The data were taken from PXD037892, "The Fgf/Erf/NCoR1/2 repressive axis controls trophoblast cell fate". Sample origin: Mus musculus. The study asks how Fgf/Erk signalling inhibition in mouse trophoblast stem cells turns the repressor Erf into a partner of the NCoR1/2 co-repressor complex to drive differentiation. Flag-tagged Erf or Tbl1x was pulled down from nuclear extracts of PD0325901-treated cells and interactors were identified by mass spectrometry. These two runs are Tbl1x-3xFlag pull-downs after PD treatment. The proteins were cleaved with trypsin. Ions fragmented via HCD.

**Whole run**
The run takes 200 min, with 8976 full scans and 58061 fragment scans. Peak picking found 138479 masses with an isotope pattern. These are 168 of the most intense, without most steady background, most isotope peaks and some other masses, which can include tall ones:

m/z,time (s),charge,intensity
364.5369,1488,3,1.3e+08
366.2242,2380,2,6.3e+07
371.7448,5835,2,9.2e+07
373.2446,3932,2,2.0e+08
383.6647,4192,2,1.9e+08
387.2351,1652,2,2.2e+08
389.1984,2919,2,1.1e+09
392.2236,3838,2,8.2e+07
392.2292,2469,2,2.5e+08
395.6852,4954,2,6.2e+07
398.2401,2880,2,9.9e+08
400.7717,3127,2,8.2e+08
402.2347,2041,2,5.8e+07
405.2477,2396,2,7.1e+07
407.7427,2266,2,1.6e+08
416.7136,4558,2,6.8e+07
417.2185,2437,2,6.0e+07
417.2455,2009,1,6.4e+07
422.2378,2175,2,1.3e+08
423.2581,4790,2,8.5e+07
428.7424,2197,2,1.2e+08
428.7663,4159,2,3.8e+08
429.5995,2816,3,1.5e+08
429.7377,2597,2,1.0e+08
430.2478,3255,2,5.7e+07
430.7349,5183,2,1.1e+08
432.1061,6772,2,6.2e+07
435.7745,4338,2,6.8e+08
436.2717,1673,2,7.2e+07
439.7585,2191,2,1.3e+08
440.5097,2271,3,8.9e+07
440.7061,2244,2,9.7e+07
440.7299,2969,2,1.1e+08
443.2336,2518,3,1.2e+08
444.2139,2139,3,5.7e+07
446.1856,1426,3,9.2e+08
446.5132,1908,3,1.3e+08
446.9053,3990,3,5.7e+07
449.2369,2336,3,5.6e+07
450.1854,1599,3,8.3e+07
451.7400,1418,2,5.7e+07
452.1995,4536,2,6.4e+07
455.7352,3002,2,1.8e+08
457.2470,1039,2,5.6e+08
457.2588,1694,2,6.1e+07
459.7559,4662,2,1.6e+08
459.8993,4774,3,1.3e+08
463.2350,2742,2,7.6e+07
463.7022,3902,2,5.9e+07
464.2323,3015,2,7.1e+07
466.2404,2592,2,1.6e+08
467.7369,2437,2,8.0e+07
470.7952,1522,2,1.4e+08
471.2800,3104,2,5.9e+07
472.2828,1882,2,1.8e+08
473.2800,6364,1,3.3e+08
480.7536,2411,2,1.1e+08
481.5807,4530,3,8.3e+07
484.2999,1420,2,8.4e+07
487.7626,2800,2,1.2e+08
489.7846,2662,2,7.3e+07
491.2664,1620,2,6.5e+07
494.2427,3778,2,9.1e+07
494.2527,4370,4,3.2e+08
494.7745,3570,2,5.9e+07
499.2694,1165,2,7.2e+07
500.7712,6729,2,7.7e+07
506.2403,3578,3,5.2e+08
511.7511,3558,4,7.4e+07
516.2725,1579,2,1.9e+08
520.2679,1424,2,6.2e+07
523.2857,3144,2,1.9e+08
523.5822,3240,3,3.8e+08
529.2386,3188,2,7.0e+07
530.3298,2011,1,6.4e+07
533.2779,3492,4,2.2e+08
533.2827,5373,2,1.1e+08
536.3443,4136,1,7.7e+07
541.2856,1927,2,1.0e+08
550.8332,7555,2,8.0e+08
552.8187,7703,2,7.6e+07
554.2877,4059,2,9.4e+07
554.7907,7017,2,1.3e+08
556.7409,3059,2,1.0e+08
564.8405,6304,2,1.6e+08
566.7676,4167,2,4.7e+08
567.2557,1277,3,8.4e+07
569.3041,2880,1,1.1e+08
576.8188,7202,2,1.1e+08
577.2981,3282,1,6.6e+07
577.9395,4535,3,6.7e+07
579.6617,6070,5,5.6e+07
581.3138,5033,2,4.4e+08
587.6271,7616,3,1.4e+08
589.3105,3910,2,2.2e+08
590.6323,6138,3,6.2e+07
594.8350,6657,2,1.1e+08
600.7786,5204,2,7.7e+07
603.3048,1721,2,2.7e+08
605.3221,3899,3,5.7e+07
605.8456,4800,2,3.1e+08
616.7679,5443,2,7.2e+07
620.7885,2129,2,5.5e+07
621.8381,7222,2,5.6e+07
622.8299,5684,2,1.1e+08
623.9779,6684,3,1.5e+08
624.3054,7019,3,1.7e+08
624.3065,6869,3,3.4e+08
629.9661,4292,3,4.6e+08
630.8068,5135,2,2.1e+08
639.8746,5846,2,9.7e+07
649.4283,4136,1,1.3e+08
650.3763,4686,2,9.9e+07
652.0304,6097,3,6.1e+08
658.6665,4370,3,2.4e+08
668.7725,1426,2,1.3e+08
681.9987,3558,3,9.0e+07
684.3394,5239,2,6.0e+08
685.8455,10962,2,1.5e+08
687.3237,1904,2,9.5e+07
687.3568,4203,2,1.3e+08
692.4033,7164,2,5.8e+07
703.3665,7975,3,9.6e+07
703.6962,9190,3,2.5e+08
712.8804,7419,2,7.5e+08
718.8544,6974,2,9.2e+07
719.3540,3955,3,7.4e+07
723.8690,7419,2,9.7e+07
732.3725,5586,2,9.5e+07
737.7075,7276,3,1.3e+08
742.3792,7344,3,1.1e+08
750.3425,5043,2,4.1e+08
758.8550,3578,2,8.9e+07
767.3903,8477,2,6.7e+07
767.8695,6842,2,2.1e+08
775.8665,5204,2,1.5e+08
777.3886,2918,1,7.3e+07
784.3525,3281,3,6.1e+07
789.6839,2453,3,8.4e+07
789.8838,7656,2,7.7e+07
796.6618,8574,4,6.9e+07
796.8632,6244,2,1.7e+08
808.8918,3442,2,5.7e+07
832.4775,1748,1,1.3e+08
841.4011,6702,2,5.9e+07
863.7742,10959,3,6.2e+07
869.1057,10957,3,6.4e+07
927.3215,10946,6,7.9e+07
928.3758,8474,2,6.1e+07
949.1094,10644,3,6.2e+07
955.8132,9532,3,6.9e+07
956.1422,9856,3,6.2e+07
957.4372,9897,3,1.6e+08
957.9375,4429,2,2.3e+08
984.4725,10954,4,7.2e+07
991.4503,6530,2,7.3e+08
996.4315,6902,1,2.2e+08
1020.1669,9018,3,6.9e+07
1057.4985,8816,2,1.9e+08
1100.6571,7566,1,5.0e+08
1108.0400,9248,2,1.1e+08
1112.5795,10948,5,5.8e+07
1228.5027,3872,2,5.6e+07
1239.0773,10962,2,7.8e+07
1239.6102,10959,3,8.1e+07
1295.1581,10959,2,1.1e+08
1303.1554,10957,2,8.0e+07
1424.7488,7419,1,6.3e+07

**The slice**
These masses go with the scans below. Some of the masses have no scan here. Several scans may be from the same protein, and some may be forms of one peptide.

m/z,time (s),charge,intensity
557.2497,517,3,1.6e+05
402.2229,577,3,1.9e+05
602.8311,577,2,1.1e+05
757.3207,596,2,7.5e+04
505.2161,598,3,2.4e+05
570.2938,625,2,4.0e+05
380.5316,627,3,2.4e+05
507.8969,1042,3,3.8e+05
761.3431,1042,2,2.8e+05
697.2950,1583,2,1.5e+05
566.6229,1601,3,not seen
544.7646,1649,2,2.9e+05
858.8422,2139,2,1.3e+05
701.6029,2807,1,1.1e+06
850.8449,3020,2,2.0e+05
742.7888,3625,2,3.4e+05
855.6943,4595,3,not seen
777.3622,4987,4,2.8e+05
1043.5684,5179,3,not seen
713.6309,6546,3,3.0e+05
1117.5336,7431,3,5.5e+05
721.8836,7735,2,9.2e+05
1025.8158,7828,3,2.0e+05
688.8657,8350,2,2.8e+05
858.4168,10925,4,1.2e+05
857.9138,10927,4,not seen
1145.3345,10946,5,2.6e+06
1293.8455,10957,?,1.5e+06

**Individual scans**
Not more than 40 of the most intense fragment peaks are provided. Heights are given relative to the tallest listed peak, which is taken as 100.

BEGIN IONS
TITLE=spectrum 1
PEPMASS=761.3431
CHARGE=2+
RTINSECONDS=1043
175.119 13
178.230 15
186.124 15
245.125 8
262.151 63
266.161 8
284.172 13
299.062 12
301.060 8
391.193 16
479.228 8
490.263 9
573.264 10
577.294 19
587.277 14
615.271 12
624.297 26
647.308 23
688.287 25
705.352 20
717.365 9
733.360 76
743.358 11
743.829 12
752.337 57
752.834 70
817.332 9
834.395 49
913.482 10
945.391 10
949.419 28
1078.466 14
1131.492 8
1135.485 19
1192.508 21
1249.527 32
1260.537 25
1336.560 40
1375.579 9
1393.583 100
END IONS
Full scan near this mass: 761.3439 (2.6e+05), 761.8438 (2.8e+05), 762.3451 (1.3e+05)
Peptide call: KGSGGGEDEQSVESR
Confidence: secure
Peak identities: 175.119 -> y1, 262.151 -> y2, 391.193 -> y3, 490.263 -> y4, 577.294 -> y5, 705.352 -> y6, 834.395 -> y7, 949.419 -> y8, 1078.466 -> y9, 1135.485 -> y10, 1192.508 -> y11, 1249.527 -> y12, 1336.560 -> y13, 1393.583 -> y14, 186.124 -> b2, 573.264 -> b7, 688.287 -> b8, 817.332 -> b9, 945.391 -> b10, 1131.492 -> b12, 1260.537 -> b13, 245.125 -> y2-17, 1375.579 -> y14-18, 752.337 -> p-18(2+), 752.834 -> p-17(2+)

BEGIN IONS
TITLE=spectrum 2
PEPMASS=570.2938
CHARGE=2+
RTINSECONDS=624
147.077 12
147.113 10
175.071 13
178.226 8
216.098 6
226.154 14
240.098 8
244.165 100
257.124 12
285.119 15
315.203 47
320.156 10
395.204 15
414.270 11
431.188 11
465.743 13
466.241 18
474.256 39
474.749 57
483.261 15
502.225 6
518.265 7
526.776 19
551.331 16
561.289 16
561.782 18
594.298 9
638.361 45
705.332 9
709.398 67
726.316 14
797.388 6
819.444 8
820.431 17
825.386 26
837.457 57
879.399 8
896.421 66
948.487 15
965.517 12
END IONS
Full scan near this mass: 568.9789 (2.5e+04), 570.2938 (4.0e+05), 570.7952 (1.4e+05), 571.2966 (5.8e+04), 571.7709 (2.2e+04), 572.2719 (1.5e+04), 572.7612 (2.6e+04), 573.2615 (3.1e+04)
Peptide call: SSQQASHVAPK
Confidence: secure
Peak identities: 147.113 -> y1, 244.165 -> y2, 315.203 -> y3, 414.270 -> y4, 551.331 -> y5, 638.361 -> y6, 709.398 -> y7, 837.457 -> y8, 965.517 -> y9, 483.261 -> y9(2+), 526.776 -> y10(2+), 175.071 -> b2, 431.188 -> b4, 502.225 -> b5, 726.316 -> b7, 825.386 -> b8, 896.421 -> b9, 226.154 -> y2-18, 819.444 -> y8-18, 820.431 -> y8-17, 948.487 -> y9-17, 474.256 -> y9-18(2+), 474.749 -> y9-17(2+), 518.265 -> y10-17(2+), 285.119 -> b3-18, 879.399 -> b9-17, 147.077 -> a2, 797.388 -> a8, 561.289 -> p-18(2+), 561.782 -> p-17(2+), 216.098 -> int(SQ), 257.124 -> int(QQ), 395.204 -> int(ASHV)

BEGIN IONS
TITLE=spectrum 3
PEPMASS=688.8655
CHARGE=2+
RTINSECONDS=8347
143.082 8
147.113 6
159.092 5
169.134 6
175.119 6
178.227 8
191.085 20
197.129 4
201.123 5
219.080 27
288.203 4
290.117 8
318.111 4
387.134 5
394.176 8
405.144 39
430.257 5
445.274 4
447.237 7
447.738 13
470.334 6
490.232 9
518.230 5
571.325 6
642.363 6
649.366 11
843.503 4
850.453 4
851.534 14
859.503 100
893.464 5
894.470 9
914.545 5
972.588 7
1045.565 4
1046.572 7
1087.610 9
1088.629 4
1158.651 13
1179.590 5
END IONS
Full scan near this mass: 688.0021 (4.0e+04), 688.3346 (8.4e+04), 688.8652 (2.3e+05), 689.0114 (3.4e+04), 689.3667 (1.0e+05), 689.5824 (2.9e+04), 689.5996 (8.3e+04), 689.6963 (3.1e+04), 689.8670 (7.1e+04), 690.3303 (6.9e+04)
Peptide call: SMADIPLGFGVAAK
Confidence: secure
Peak identities: 147.113 -> y1, 445.274 -> y5, 649.366 -> y7, 859.503 -> y9, 430.257 -> y9(2+), 972.588 -> y10, 1087.610 -> y11, 1158.651 -> y12, 219.080 -> b2, 290.117 -> b3, 405.144 -> b4, 518.230 -> b5, 201.123 -> y2-17, 387.134 -> b4-18, 191.085 -> a2, 490.232 -> a5, 143.082 -> int(AA), 318.111 -> int(MAD), 571.325 -> int(PLGFGV)

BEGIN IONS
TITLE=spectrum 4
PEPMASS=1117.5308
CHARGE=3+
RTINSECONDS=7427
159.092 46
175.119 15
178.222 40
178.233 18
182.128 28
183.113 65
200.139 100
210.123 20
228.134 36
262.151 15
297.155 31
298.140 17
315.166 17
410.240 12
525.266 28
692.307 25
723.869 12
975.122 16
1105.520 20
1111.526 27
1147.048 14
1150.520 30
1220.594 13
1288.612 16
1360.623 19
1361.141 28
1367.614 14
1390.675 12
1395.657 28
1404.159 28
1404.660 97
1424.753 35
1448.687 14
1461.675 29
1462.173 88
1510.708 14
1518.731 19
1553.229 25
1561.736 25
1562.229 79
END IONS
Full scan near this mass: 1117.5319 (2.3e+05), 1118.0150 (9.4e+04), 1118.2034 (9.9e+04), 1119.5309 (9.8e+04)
Peptide call: unidentified

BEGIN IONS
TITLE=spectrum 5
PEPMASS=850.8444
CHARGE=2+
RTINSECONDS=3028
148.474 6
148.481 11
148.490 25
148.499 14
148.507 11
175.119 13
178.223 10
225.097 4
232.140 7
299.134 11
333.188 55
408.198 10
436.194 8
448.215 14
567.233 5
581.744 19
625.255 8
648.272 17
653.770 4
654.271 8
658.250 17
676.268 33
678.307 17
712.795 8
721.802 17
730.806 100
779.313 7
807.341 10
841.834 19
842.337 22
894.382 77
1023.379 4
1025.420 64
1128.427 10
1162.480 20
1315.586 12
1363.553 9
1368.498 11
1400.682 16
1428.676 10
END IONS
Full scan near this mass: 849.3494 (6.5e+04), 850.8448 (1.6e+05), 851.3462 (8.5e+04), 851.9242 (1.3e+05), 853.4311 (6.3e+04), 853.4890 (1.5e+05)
Peptide call: (pyro)-QEPGGSHMSETEDTGR
Confidence: secure
Peak identities: 175.119 -> y1, 232.140 -> y2, 333.188 -> y3, 448.215 -> y4, 678.307 -> y6, 807.341 -> y7, 894.382 -> y8, 1025.420 -> y9, 1162.480 -> y10, 581.744 -> y10(2+), 625.255 -> y11(2+), 653.770 -> y12(2+), 1363.553 -> y13, 730.806 -> y14(2+), 676.268 -> b7, 1023.379 -> b10, 1368.498 -> b13, 721.802 -> y14-18(2+), 648.272 -> a7, 841.834 -> p-18(2+), 842.337 -> p-17(2+), 225.097 -> int(SH), 299.134 -> int(PGGS), 436.194 -> int(PGGSH), 567.233 -> int(PGGSHM)

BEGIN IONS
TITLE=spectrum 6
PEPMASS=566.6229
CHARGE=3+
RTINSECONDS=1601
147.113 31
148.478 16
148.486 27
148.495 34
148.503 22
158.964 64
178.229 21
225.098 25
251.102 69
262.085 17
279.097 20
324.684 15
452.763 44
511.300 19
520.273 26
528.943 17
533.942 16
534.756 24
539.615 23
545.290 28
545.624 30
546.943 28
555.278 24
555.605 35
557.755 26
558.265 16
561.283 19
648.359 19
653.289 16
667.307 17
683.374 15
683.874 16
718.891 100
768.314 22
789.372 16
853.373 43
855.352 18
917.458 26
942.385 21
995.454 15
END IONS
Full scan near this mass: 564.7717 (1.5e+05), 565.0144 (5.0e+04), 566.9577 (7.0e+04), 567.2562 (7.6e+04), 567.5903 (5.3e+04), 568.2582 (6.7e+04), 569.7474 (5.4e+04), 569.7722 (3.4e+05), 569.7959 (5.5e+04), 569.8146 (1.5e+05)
Peptide call: NM(ox)ATRPYSIHAHGVK
Confidence: probable
Peak identities: 147.113 -> y1, 511.300 -> y5, 648.359 -> y6, 324.684 -> y6(2+), 683.374 -> y12(2+), 718.891 -> y13(2+), 262.085 -> b2, 545.290 -> p-64(3+), 545.624 -> p-64(3+) M+1, 683.874 -> y12(2+) M+1
Probable co-eluting peptide: RKPSSSDSSDSDFER/3 at m/z 567.26, with 653.289 -> y5, 768.314 -> y6, 855.352 -> y7, 942.385 -> y8

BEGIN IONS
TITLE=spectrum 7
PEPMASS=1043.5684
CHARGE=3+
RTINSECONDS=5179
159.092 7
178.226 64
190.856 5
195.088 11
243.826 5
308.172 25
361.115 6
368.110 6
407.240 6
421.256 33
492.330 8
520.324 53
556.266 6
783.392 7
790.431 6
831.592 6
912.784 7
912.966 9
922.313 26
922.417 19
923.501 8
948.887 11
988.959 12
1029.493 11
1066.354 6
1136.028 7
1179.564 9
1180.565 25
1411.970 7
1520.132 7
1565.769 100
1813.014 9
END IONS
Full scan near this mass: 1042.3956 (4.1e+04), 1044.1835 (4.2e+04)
Peptide call: no peptide assigned

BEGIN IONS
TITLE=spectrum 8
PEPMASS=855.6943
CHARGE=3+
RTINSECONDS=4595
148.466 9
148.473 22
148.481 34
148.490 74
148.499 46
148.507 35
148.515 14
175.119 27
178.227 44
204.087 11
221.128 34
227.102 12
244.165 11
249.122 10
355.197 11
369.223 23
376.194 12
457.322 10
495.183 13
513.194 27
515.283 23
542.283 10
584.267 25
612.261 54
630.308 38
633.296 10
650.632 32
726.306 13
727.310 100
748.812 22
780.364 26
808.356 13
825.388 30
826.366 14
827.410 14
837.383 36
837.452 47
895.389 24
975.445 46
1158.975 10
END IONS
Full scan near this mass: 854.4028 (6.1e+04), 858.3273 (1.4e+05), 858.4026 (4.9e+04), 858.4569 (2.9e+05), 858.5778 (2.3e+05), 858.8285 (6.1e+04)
Peptide call: TFC(mmts)SEPEKVDKDNEDFQESNR as its M+2 isotope
Confidence: probable
Peak identities: 175.119 -> y1, 376.194 -> y3, 633.296 -> y5, 780.364 -> y6, 895.389 -> y7, 748.812 -> y12(2+), 975.445 -> y16(2+), 249.122 -> b2, 221.128 -> a2

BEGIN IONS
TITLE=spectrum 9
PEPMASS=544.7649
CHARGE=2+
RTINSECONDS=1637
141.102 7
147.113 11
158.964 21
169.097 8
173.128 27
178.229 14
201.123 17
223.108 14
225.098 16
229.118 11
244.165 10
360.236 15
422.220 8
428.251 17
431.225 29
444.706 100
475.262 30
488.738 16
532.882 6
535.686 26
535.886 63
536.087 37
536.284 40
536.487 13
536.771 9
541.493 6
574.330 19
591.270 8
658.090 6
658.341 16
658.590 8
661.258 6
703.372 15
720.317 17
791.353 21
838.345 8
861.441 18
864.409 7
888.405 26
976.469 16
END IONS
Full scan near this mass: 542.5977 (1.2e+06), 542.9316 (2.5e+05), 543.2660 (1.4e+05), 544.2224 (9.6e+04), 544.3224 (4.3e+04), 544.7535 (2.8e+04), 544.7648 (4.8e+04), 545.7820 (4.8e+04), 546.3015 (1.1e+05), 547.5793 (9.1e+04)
Peptide call: SLPAEEGNSGK
Confidence: secure
Peak identities: 147.113 -> y1, 591.270 -> y6, 720.317 -> y7, 791.353 -> y8, 888.405 -> y9, 444.706 -> y9(2+), 201.123 -> b2, 223.108 -> y5-17(2+), 173.128 -> a2

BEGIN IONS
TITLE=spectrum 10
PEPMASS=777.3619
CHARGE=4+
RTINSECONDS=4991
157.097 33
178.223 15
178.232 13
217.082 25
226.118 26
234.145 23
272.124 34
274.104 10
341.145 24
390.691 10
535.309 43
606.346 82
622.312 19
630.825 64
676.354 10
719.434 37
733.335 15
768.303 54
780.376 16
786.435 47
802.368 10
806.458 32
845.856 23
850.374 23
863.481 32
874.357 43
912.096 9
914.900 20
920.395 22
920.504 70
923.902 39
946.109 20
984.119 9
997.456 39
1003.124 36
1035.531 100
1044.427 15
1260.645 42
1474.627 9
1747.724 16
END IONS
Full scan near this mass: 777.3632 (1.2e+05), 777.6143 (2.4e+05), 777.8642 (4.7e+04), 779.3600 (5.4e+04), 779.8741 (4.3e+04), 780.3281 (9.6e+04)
Peptide call: VGDTDGTGNLDGKKEDEDPQDGGSLASTLSK
Confidence: probable
Peak identities: 234.145 -> y2, 535.309 -> y5, 606.346 -> y6, 719.434 -> y7, 806.458 -> y8, 863.481 -> y9, 920.504 -> y10, 1035.531 -> y11, 1260.645 -> y13, 630.825 -> y13(2+), 912.096 -> y27(3+), 984.119 -> y29(3+), 1003.124 -> y30(3+), 157.097 -> b2, 272.124 -> b3, 923.902 -> b18(2+), 622.312 -> y13-17(2+), 914.900 -> b18-18(2+), 217.082 -> int(DT), 226.118 -> int(PQ), 274.104 -> int(GDT), 341.145 -> int(DPQ)

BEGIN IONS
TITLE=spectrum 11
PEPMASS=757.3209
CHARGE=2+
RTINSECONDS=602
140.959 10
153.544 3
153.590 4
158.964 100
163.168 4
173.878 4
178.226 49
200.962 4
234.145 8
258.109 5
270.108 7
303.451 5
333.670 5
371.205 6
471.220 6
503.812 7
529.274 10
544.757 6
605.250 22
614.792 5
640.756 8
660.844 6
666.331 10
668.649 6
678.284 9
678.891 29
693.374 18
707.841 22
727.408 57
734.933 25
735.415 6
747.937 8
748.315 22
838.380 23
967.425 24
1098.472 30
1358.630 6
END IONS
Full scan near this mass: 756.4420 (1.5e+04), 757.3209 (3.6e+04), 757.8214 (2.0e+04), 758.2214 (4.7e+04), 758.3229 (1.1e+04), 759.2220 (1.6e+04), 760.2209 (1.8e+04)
Peptide call: ASEQMEGDHSAHSK
Confidence: secure
Peak identities: 234.145 -> y2, 371.205 -> y3, 529.274 -> y5, 666.331 -> y6, 838.380 -> y8, 967.425 -> y9, 1098.472 -> y10, 678.284 -> y12(2+), 640.756 -> b12(2+), 605.250 -> y11-17(2+), 270.108 -> b3-18, 748.315 -> p-18(2+)

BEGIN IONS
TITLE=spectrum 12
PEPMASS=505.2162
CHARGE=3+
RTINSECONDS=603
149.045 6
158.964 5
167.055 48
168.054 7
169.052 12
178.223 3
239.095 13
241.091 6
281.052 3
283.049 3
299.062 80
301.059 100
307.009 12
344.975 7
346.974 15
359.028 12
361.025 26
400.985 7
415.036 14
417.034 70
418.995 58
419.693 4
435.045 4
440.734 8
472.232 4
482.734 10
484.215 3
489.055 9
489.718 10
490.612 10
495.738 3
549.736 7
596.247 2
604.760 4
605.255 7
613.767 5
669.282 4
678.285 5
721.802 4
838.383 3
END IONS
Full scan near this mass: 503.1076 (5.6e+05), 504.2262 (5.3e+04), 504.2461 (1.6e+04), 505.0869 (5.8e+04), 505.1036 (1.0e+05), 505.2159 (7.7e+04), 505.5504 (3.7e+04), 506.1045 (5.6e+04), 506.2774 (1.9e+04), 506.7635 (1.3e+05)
Peptide call: ASEQMEGDHSAHSK
Confidence: probable
Peak identities: 838.383 -> y8, 419.693 -> y8(2+), 484.215 -> y9(2+), 549.736 -> y10(2+), 613.767 -> y11(2+), 678.285 -> y12(2+), 721.802 -> y13(2+), 604.760 -> y11-18(2+), 605.255 -> y11-17(2+), 669.282 -> y12-18(2+)

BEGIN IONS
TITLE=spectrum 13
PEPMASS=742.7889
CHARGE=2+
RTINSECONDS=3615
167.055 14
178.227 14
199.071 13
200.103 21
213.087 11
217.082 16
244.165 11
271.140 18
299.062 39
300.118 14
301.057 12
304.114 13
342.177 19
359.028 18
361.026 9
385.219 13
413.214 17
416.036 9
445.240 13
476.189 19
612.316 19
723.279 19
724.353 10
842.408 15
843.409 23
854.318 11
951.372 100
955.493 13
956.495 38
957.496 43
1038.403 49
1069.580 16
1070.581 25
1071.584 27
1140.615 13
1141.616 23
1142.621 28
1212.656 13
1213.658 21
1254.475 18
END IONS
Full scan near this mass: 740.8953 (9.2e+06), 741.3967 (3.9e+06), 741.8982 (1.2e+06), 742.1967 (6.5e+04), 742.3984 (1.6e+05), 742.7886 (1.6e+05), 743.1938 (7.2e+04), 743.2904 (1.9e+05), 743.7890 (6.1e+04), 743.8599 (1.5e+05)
Peptide call: ETSESPMC(mmts)ESNPK
Confidence: secure
Peak identities: 244.165 -> y2, 445.240 -> y4, 723.279 -> y6, 854.318 -> y7, 951.372 -> y8, 476.189 -> y8(2+), 1038.403 -> y9, 1254.475 -> y11, 213.087 -> b2-18, 300.118 -> b3-18, 304.114 -> int(SES)

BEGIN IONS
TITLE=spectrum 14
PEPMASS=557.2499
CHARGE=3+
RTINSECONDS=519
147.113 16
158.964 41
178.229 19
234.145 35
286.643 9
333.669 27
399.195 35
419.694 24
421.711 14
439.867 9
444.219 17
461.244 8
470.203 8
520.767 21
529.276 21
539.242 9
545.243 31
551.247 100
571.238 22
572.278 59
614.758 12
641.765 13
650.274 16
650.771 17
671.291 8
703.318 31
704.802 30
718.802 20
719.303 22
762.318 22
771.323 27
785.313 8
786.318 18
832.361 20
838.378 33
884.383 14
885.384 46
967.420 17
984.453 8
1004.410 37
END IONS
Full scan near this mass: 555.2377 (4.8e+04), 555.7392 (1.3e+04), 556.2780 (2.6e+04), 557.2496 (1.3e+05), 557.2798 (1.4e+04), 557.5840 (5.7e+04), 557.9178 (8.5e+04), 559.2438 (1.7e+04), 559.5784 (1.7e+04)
Relative to scan 11, the neutral mass is about 156.10 Da heavier. Shared peaks include scan 11's y2, y5, y8 and y9. Shifted by that mass, divided by the ion's charge: scan 11's b12(2+) to 718.802 (b13(2+) here).
Peptide call: RASEQMEGDHSAHSK
Confidence: secure
Peak identities: 147.113 -> y1, 234.145 -> y2, 529.276 -> y5, 333.669 -> y6(2+), 838.378 -> y8, 419.694 -> y8(2+), 967.420 -> y9, 444.219 -> b4, 572.278 -> b5, 286.643 -> b5(2+), 703.318 -> b6, 832.361 -> b7, 1004.410 -> b9, 571.238 -> b10(2+), 614.758 -> b11(2+), 650.274 -> b12(2+), 718.802 -> b13(2+), 762.318 -> b14(2+), 641.765 -> b12-17(2+), 551.247 -> p-18(3+), 650.771 -> b12(2+) M+1, 719.303 -> b13(2+) M+1

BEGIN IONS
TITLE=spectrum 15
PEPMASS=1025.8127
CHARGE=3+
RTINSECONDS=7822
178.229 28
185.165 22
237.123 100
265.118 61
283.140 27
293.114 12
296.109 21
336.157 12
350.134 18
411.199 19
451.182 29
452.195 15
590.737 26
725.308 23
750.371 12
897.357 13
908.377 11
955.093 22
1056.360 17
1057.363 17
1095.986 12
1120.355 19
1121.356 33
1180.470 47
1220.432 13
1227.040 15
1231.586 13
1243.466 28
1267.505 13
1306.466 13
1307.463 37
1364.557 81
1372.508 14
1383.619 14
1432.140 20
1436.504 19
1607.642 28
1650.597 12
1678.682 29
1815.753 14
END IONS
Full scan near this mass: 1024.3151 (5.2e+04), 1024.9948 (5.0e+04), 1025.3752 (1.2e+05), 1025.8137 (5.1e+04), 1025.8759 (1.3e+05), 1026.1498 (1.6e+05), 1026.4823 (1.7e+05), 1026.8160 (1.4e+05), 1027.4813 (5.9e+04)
Peptide call: VLPGQQYVYVLHANEPSPGEGDSNC(mmts)VTR
Confidence: probable
Peak identities: 725.308 -> y6, 897.357 -> y8, 1180.470 -> y11, 590.737 -> y11(2+), 1267.505 -> y12, 1364.557 -> y13, 1607.642 -> y15, 1678.682 -> y16, 1815.753 -> y17, 908.377 -> y17(2+), 1095.986 -> y20(2+), 1227.040 -> y22(2+), 1383.619 -> y25(2+), 1432.140 -> y26(2+), 955.093 -> y26(3+), 185.165 -> a2, 283.140 -> int(PGQ), 411.199 -> int(PGQQ)
Probable co-eluting peptide: TYADYESVNEC(mmts)M(ox)EGVC(mmts)K/2 at m/z 1024.88, with 265.118 -> b2, 296.109 -> y2, 336.157 -> b3, 451.182 -> b4, 1120.355 -> y9, 1306.466 -> y11

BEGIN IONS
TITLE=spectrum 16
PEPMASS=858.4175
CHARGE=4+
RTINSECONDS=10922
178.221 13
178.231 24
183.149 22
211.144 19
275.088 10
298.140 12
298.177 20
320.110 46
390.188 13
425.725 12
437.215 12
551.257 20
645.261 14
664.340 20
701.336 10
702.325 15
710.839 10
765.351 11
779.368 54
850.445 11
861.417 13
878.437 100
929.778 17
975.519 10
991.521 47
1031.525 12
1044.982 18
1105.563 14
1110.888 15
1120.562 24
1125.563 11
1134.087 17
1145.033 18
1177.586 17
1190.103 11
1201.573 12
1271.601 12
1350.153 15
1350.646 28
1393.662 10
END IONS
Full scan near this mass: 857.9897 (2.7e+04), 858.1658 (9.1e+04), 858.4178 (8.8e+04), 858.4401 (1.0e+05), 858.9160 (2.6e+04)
Peptide call: C(mmts)GLLPISPEALSLGDVAYHDYHGILVDEEEK as its M+2 isotope
Confidence: probable
Peak identities: 861.417 -> y7, 1031.525 -> y9, 1044.982 -> y18(2+), 1145.033 -> y20(2+), 1201.573 -> y21(2+), 1350.153 -> y24(2+), 1393.662 -> y25(2+), 320.110 -> b3, 1350.646 -> y24(2+) M+1

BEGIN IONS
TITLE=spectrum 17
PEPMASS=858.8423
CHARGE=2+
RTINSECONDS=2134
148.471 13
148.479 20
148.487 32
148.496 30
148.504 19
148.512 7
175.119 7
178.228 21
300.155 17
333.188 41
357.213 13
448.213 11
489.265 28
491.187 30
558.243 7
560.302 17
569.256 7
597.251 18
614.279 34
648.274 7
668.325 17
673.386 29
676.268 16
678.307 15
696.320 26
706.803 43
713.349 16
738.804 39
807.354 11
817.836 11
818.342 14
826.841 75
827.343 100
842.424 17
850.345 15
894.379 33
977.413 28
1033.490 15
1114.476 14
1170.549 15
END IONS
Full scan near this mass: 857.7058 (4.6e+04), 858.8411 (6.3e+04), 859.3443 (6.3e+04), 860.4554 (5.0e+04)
Compared with scan 5, this peptide measures about 16.00 Da heavier. The peaks in common include scan 5's b7, y1, y3, y4, y6, y7 and y8. Moved by the same mass, divided by the ion's charge: that scan's y14(2+) to 738.804.
Peptide call: (pyro)-QEPGGSHM(ox)SETEDTGR
Confidence: secure
Peak identities: 175.119 -> y1, 333.188 -> y3, 448.213 -> y4, 678.307 -> y6, 807.354 -> y7, 894.379 -> y8, 738.804 -> y14(2+), 676.268 -> b7, 977.413 -> y9-64, 1114.476 -> y10-64, 706.803 -> y14-64(2+), 648.274 -> a7, 826.841 -> p-64(2+), 827.343 -> p-64(2+) M+1

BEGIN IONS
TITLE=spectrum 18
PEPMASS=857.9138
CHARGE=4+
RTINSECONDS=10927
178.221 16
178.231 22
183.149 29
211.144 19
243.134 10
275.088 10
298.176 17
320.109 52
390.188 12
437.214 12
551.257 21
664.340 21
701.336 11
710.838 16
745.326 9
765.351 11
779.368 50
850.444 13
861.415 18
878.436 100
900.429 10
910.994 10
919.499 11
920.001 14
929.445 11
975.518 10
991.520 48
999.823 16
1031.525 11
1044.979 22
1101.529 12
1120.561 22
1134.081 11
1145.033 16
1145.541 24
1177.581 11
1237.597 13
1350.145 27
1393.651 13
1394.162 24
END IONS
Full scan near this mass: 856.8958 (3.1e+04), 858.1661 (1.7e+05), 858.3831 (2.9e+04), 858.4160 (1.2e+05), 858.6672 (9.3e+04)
Peptide call: C(mmts)GLLPISPEALSLGDVAYHDYHGILVDEEEK
Confidence: probable
Peak identities: 861.415 -> y7, 1031.525 -> y9, 1044.979 -> y18(2+), 1101.529 -> y19(2+), 1145.033 -> y20(2+), 1350.145 -> y24(2+), 900.429 -> y24(3+), 1393.651 -> y25(2+), 929.445 -> y25(3+), 320.109 -> b3, 298.176 -> int(PIS), 1145.541 -> y20(2+) M+1, 1394.162 -> y25(2+) M+1

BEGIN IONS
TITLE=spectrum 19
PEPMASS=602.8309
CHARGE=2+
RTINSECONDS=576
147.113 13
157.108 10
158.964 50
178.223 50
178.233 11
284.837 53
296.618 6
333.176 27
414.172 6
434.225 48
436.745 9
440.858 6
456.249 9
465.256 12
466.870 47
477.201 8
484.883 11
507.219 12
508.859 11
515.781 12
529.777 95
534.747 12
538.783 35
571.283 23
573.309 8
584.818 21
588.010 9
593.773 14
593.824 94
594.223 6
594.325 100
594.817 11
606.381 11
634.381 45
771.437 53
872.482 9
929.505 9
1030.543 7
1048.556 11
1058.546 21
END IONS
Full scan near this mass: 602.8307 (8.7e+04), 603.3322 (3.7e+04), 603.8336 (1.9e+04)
Peptide call: RHQLVHTGEK
Confidence: probable
Peak identities: 147.113 -> y1, 333.176 -> y3, 434.225 -> y4, 571.283 -> y5, 456.249 -> y8(2+), 1048.556 -> y9, 634.381 -> b5, 771.437 -> b6, 872.482 -> b7, 436.745 -> b7(2+), 929.505 -> b8, 465.256 -> b8(2+), 1058.546 -> b9, 529.777 -> b9(2+), 1030.543 -> y9-18, 606.381 -> a5, 593.824 -> p-18(2+), 594.325 -> p-18(2+) M+1

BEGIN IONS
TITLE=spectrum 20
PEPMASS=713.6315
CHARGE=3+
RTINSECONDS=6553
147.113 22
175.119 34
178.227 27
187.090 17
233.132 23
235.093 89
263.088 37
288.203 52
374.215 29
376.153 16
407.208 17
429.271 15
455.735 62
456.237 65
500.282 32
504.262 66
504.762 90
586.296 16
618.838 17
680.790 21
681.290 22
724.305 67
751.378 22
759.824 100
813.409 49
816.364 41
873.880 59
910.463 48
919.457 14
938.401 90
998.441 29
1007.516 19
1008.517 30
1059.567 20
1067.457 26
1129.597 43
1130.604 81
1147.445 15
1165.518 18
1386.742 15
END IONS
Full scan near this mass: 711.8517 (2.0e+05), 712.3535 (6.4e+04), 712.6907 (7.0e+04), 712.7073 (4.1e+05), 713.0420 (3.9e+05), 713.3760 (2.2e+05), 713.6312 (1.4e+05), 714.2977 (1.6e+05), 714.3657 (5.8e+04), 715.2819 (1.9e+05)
Peptide call: C(mmts)LEDLASGRPEC(mmts)GEPDAQR as its M+1 isotope
Confidence: secure
Peak identities: 175.119 -> y1, 374.215 -> y3, 586.296 -> y5, 1147.445 -> y10, 680.790 -> y12(2+), 724.305 -> y13(2+), 759.824 -> y14(2+), 816.364 -> y15(2+), 873.880 -> y16(2+), 938.401 -> y17(2+), 263.088 -> b2, 235.093 -> a2, 681.290 -> y12(2+) M+1

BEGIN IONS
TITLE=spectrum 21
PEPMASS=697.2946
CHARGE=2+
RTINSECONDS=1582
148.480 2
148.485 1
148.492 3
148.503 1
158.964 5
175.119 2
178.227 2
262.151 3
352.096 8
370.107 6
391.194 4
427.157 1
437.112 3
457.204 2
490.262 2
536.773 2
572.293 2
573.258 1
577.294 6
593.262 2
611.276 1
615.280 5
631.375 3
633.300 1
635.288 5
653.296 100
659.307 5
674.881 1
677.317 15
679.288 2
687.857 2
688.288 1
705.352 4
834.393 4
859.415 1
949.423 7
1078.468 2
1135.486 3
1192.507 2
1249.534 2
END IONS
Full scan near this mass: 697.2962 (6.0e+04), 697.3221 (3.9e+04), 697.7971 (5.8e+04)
Relative to scan 1, this peptide measures about 128.10 Da lighter. The peaks in common include scan 1's y5, y6, y7, y8, y9, y10, y11 and y12.
Peptide call: GSGGGEDEQSVESR
Confidence: secure
Peak identities: 175.119 -> y1, 262.151 -> y2, 391.194 -> y3, 490.262 -> y4, 577.294 -> y5, 705.352 -> y6, 834.393 -> y7, 949.423 -> y8, 1078.468 -> y9, 1135.486 -> y10, 1192.507 -> y11, 1249.534 -> y12, 427.157 -> b6-18, 688.288 -> p-18(2+)

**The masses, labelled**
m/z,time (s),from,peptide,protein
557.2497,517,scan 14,RASEQMEGDHSAHSK,Gpatch8
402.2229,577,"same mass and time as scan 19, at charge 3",RHQLVHTGEK,-
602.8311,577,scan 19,RHQLVHTGEK,-
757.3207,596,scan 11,ASEQMEGDHSAHSK,Gpatch8
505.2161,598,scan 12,ASEQMEGDHSAHSK,Gpatch8
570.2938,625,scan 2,SSQQASHVAPK,a variant or close relative of Cp
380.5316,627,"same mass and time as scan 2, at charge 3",SSQQASHVAPK,a variant or close relative of Cp
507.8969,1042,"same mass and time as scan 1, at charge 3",KGSGGGEDEQSVESR,Gpatch8
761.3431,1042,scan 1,KGSGGGEDEQSVESR,Gpatch8
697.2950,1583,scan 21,GSGGGEDEQSVESR,Gpatch8
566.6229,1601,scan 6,NM(ox)ATRPYSIHAHGVK,Cp
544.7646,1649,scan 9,SLPAEEGNSGK,Gpatch8
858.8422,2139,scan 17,(pyro)-QEPGGSHM(ox)SETEDTGR,Gpatch8
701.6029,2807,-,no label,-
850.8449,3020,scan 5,(pyro)-QEPGGSHMSETEDTGR,Gpatch8
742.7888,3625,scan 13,ETSESPMC(mmts)ESNPK,Gpatch8
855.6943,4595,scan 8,TFC(mmts)SEPEKVDKDNEDFQESNR as its M+2 isotope,Cp
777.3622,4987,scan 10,VGDTDGTGNLDGKKEDEDPQDGGSLASTLSK,Gpatch8
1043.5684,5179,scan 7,no label,-
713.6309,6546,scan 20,C(mmts)LEDLASGRPEC(mmts)GEPDAQR as its M+1 isotope,Nup85
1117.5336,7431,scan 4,no label,-
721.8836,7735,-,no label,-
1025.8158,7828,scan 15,VLPGQQYVYVLHANEPSPGEGDSNC(mmts)VTR,Cp
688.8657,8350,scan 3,SMADIPLGFGVAAK,Nip7
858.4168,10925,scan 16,C(mmts)GLLPISPEALSLGDVAYHDYHGILVDEEEK as its M+2 isotope,Add1
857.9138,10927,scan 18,C(mmts)GLLPISPEALSLGDVAYHDYHGILVDEEEK,Add1
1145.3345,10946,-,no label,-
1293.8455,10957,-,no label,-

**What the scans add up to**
- Scans 1, 5, 9, 10, 11, 12, 13, 14, 17 and 21: 8 peptides of G patch domain-containing protein 8 (Gpatch8, A2A6A1). These scans cover residues 346-376, 415-429, 484-511, 640-655 and 753-763 of its 1505 residues.
- Scans 2, 6, 8 and 15: 4 peptides of Ceruloplasmin (Cp, Q61147) or of its close relatives.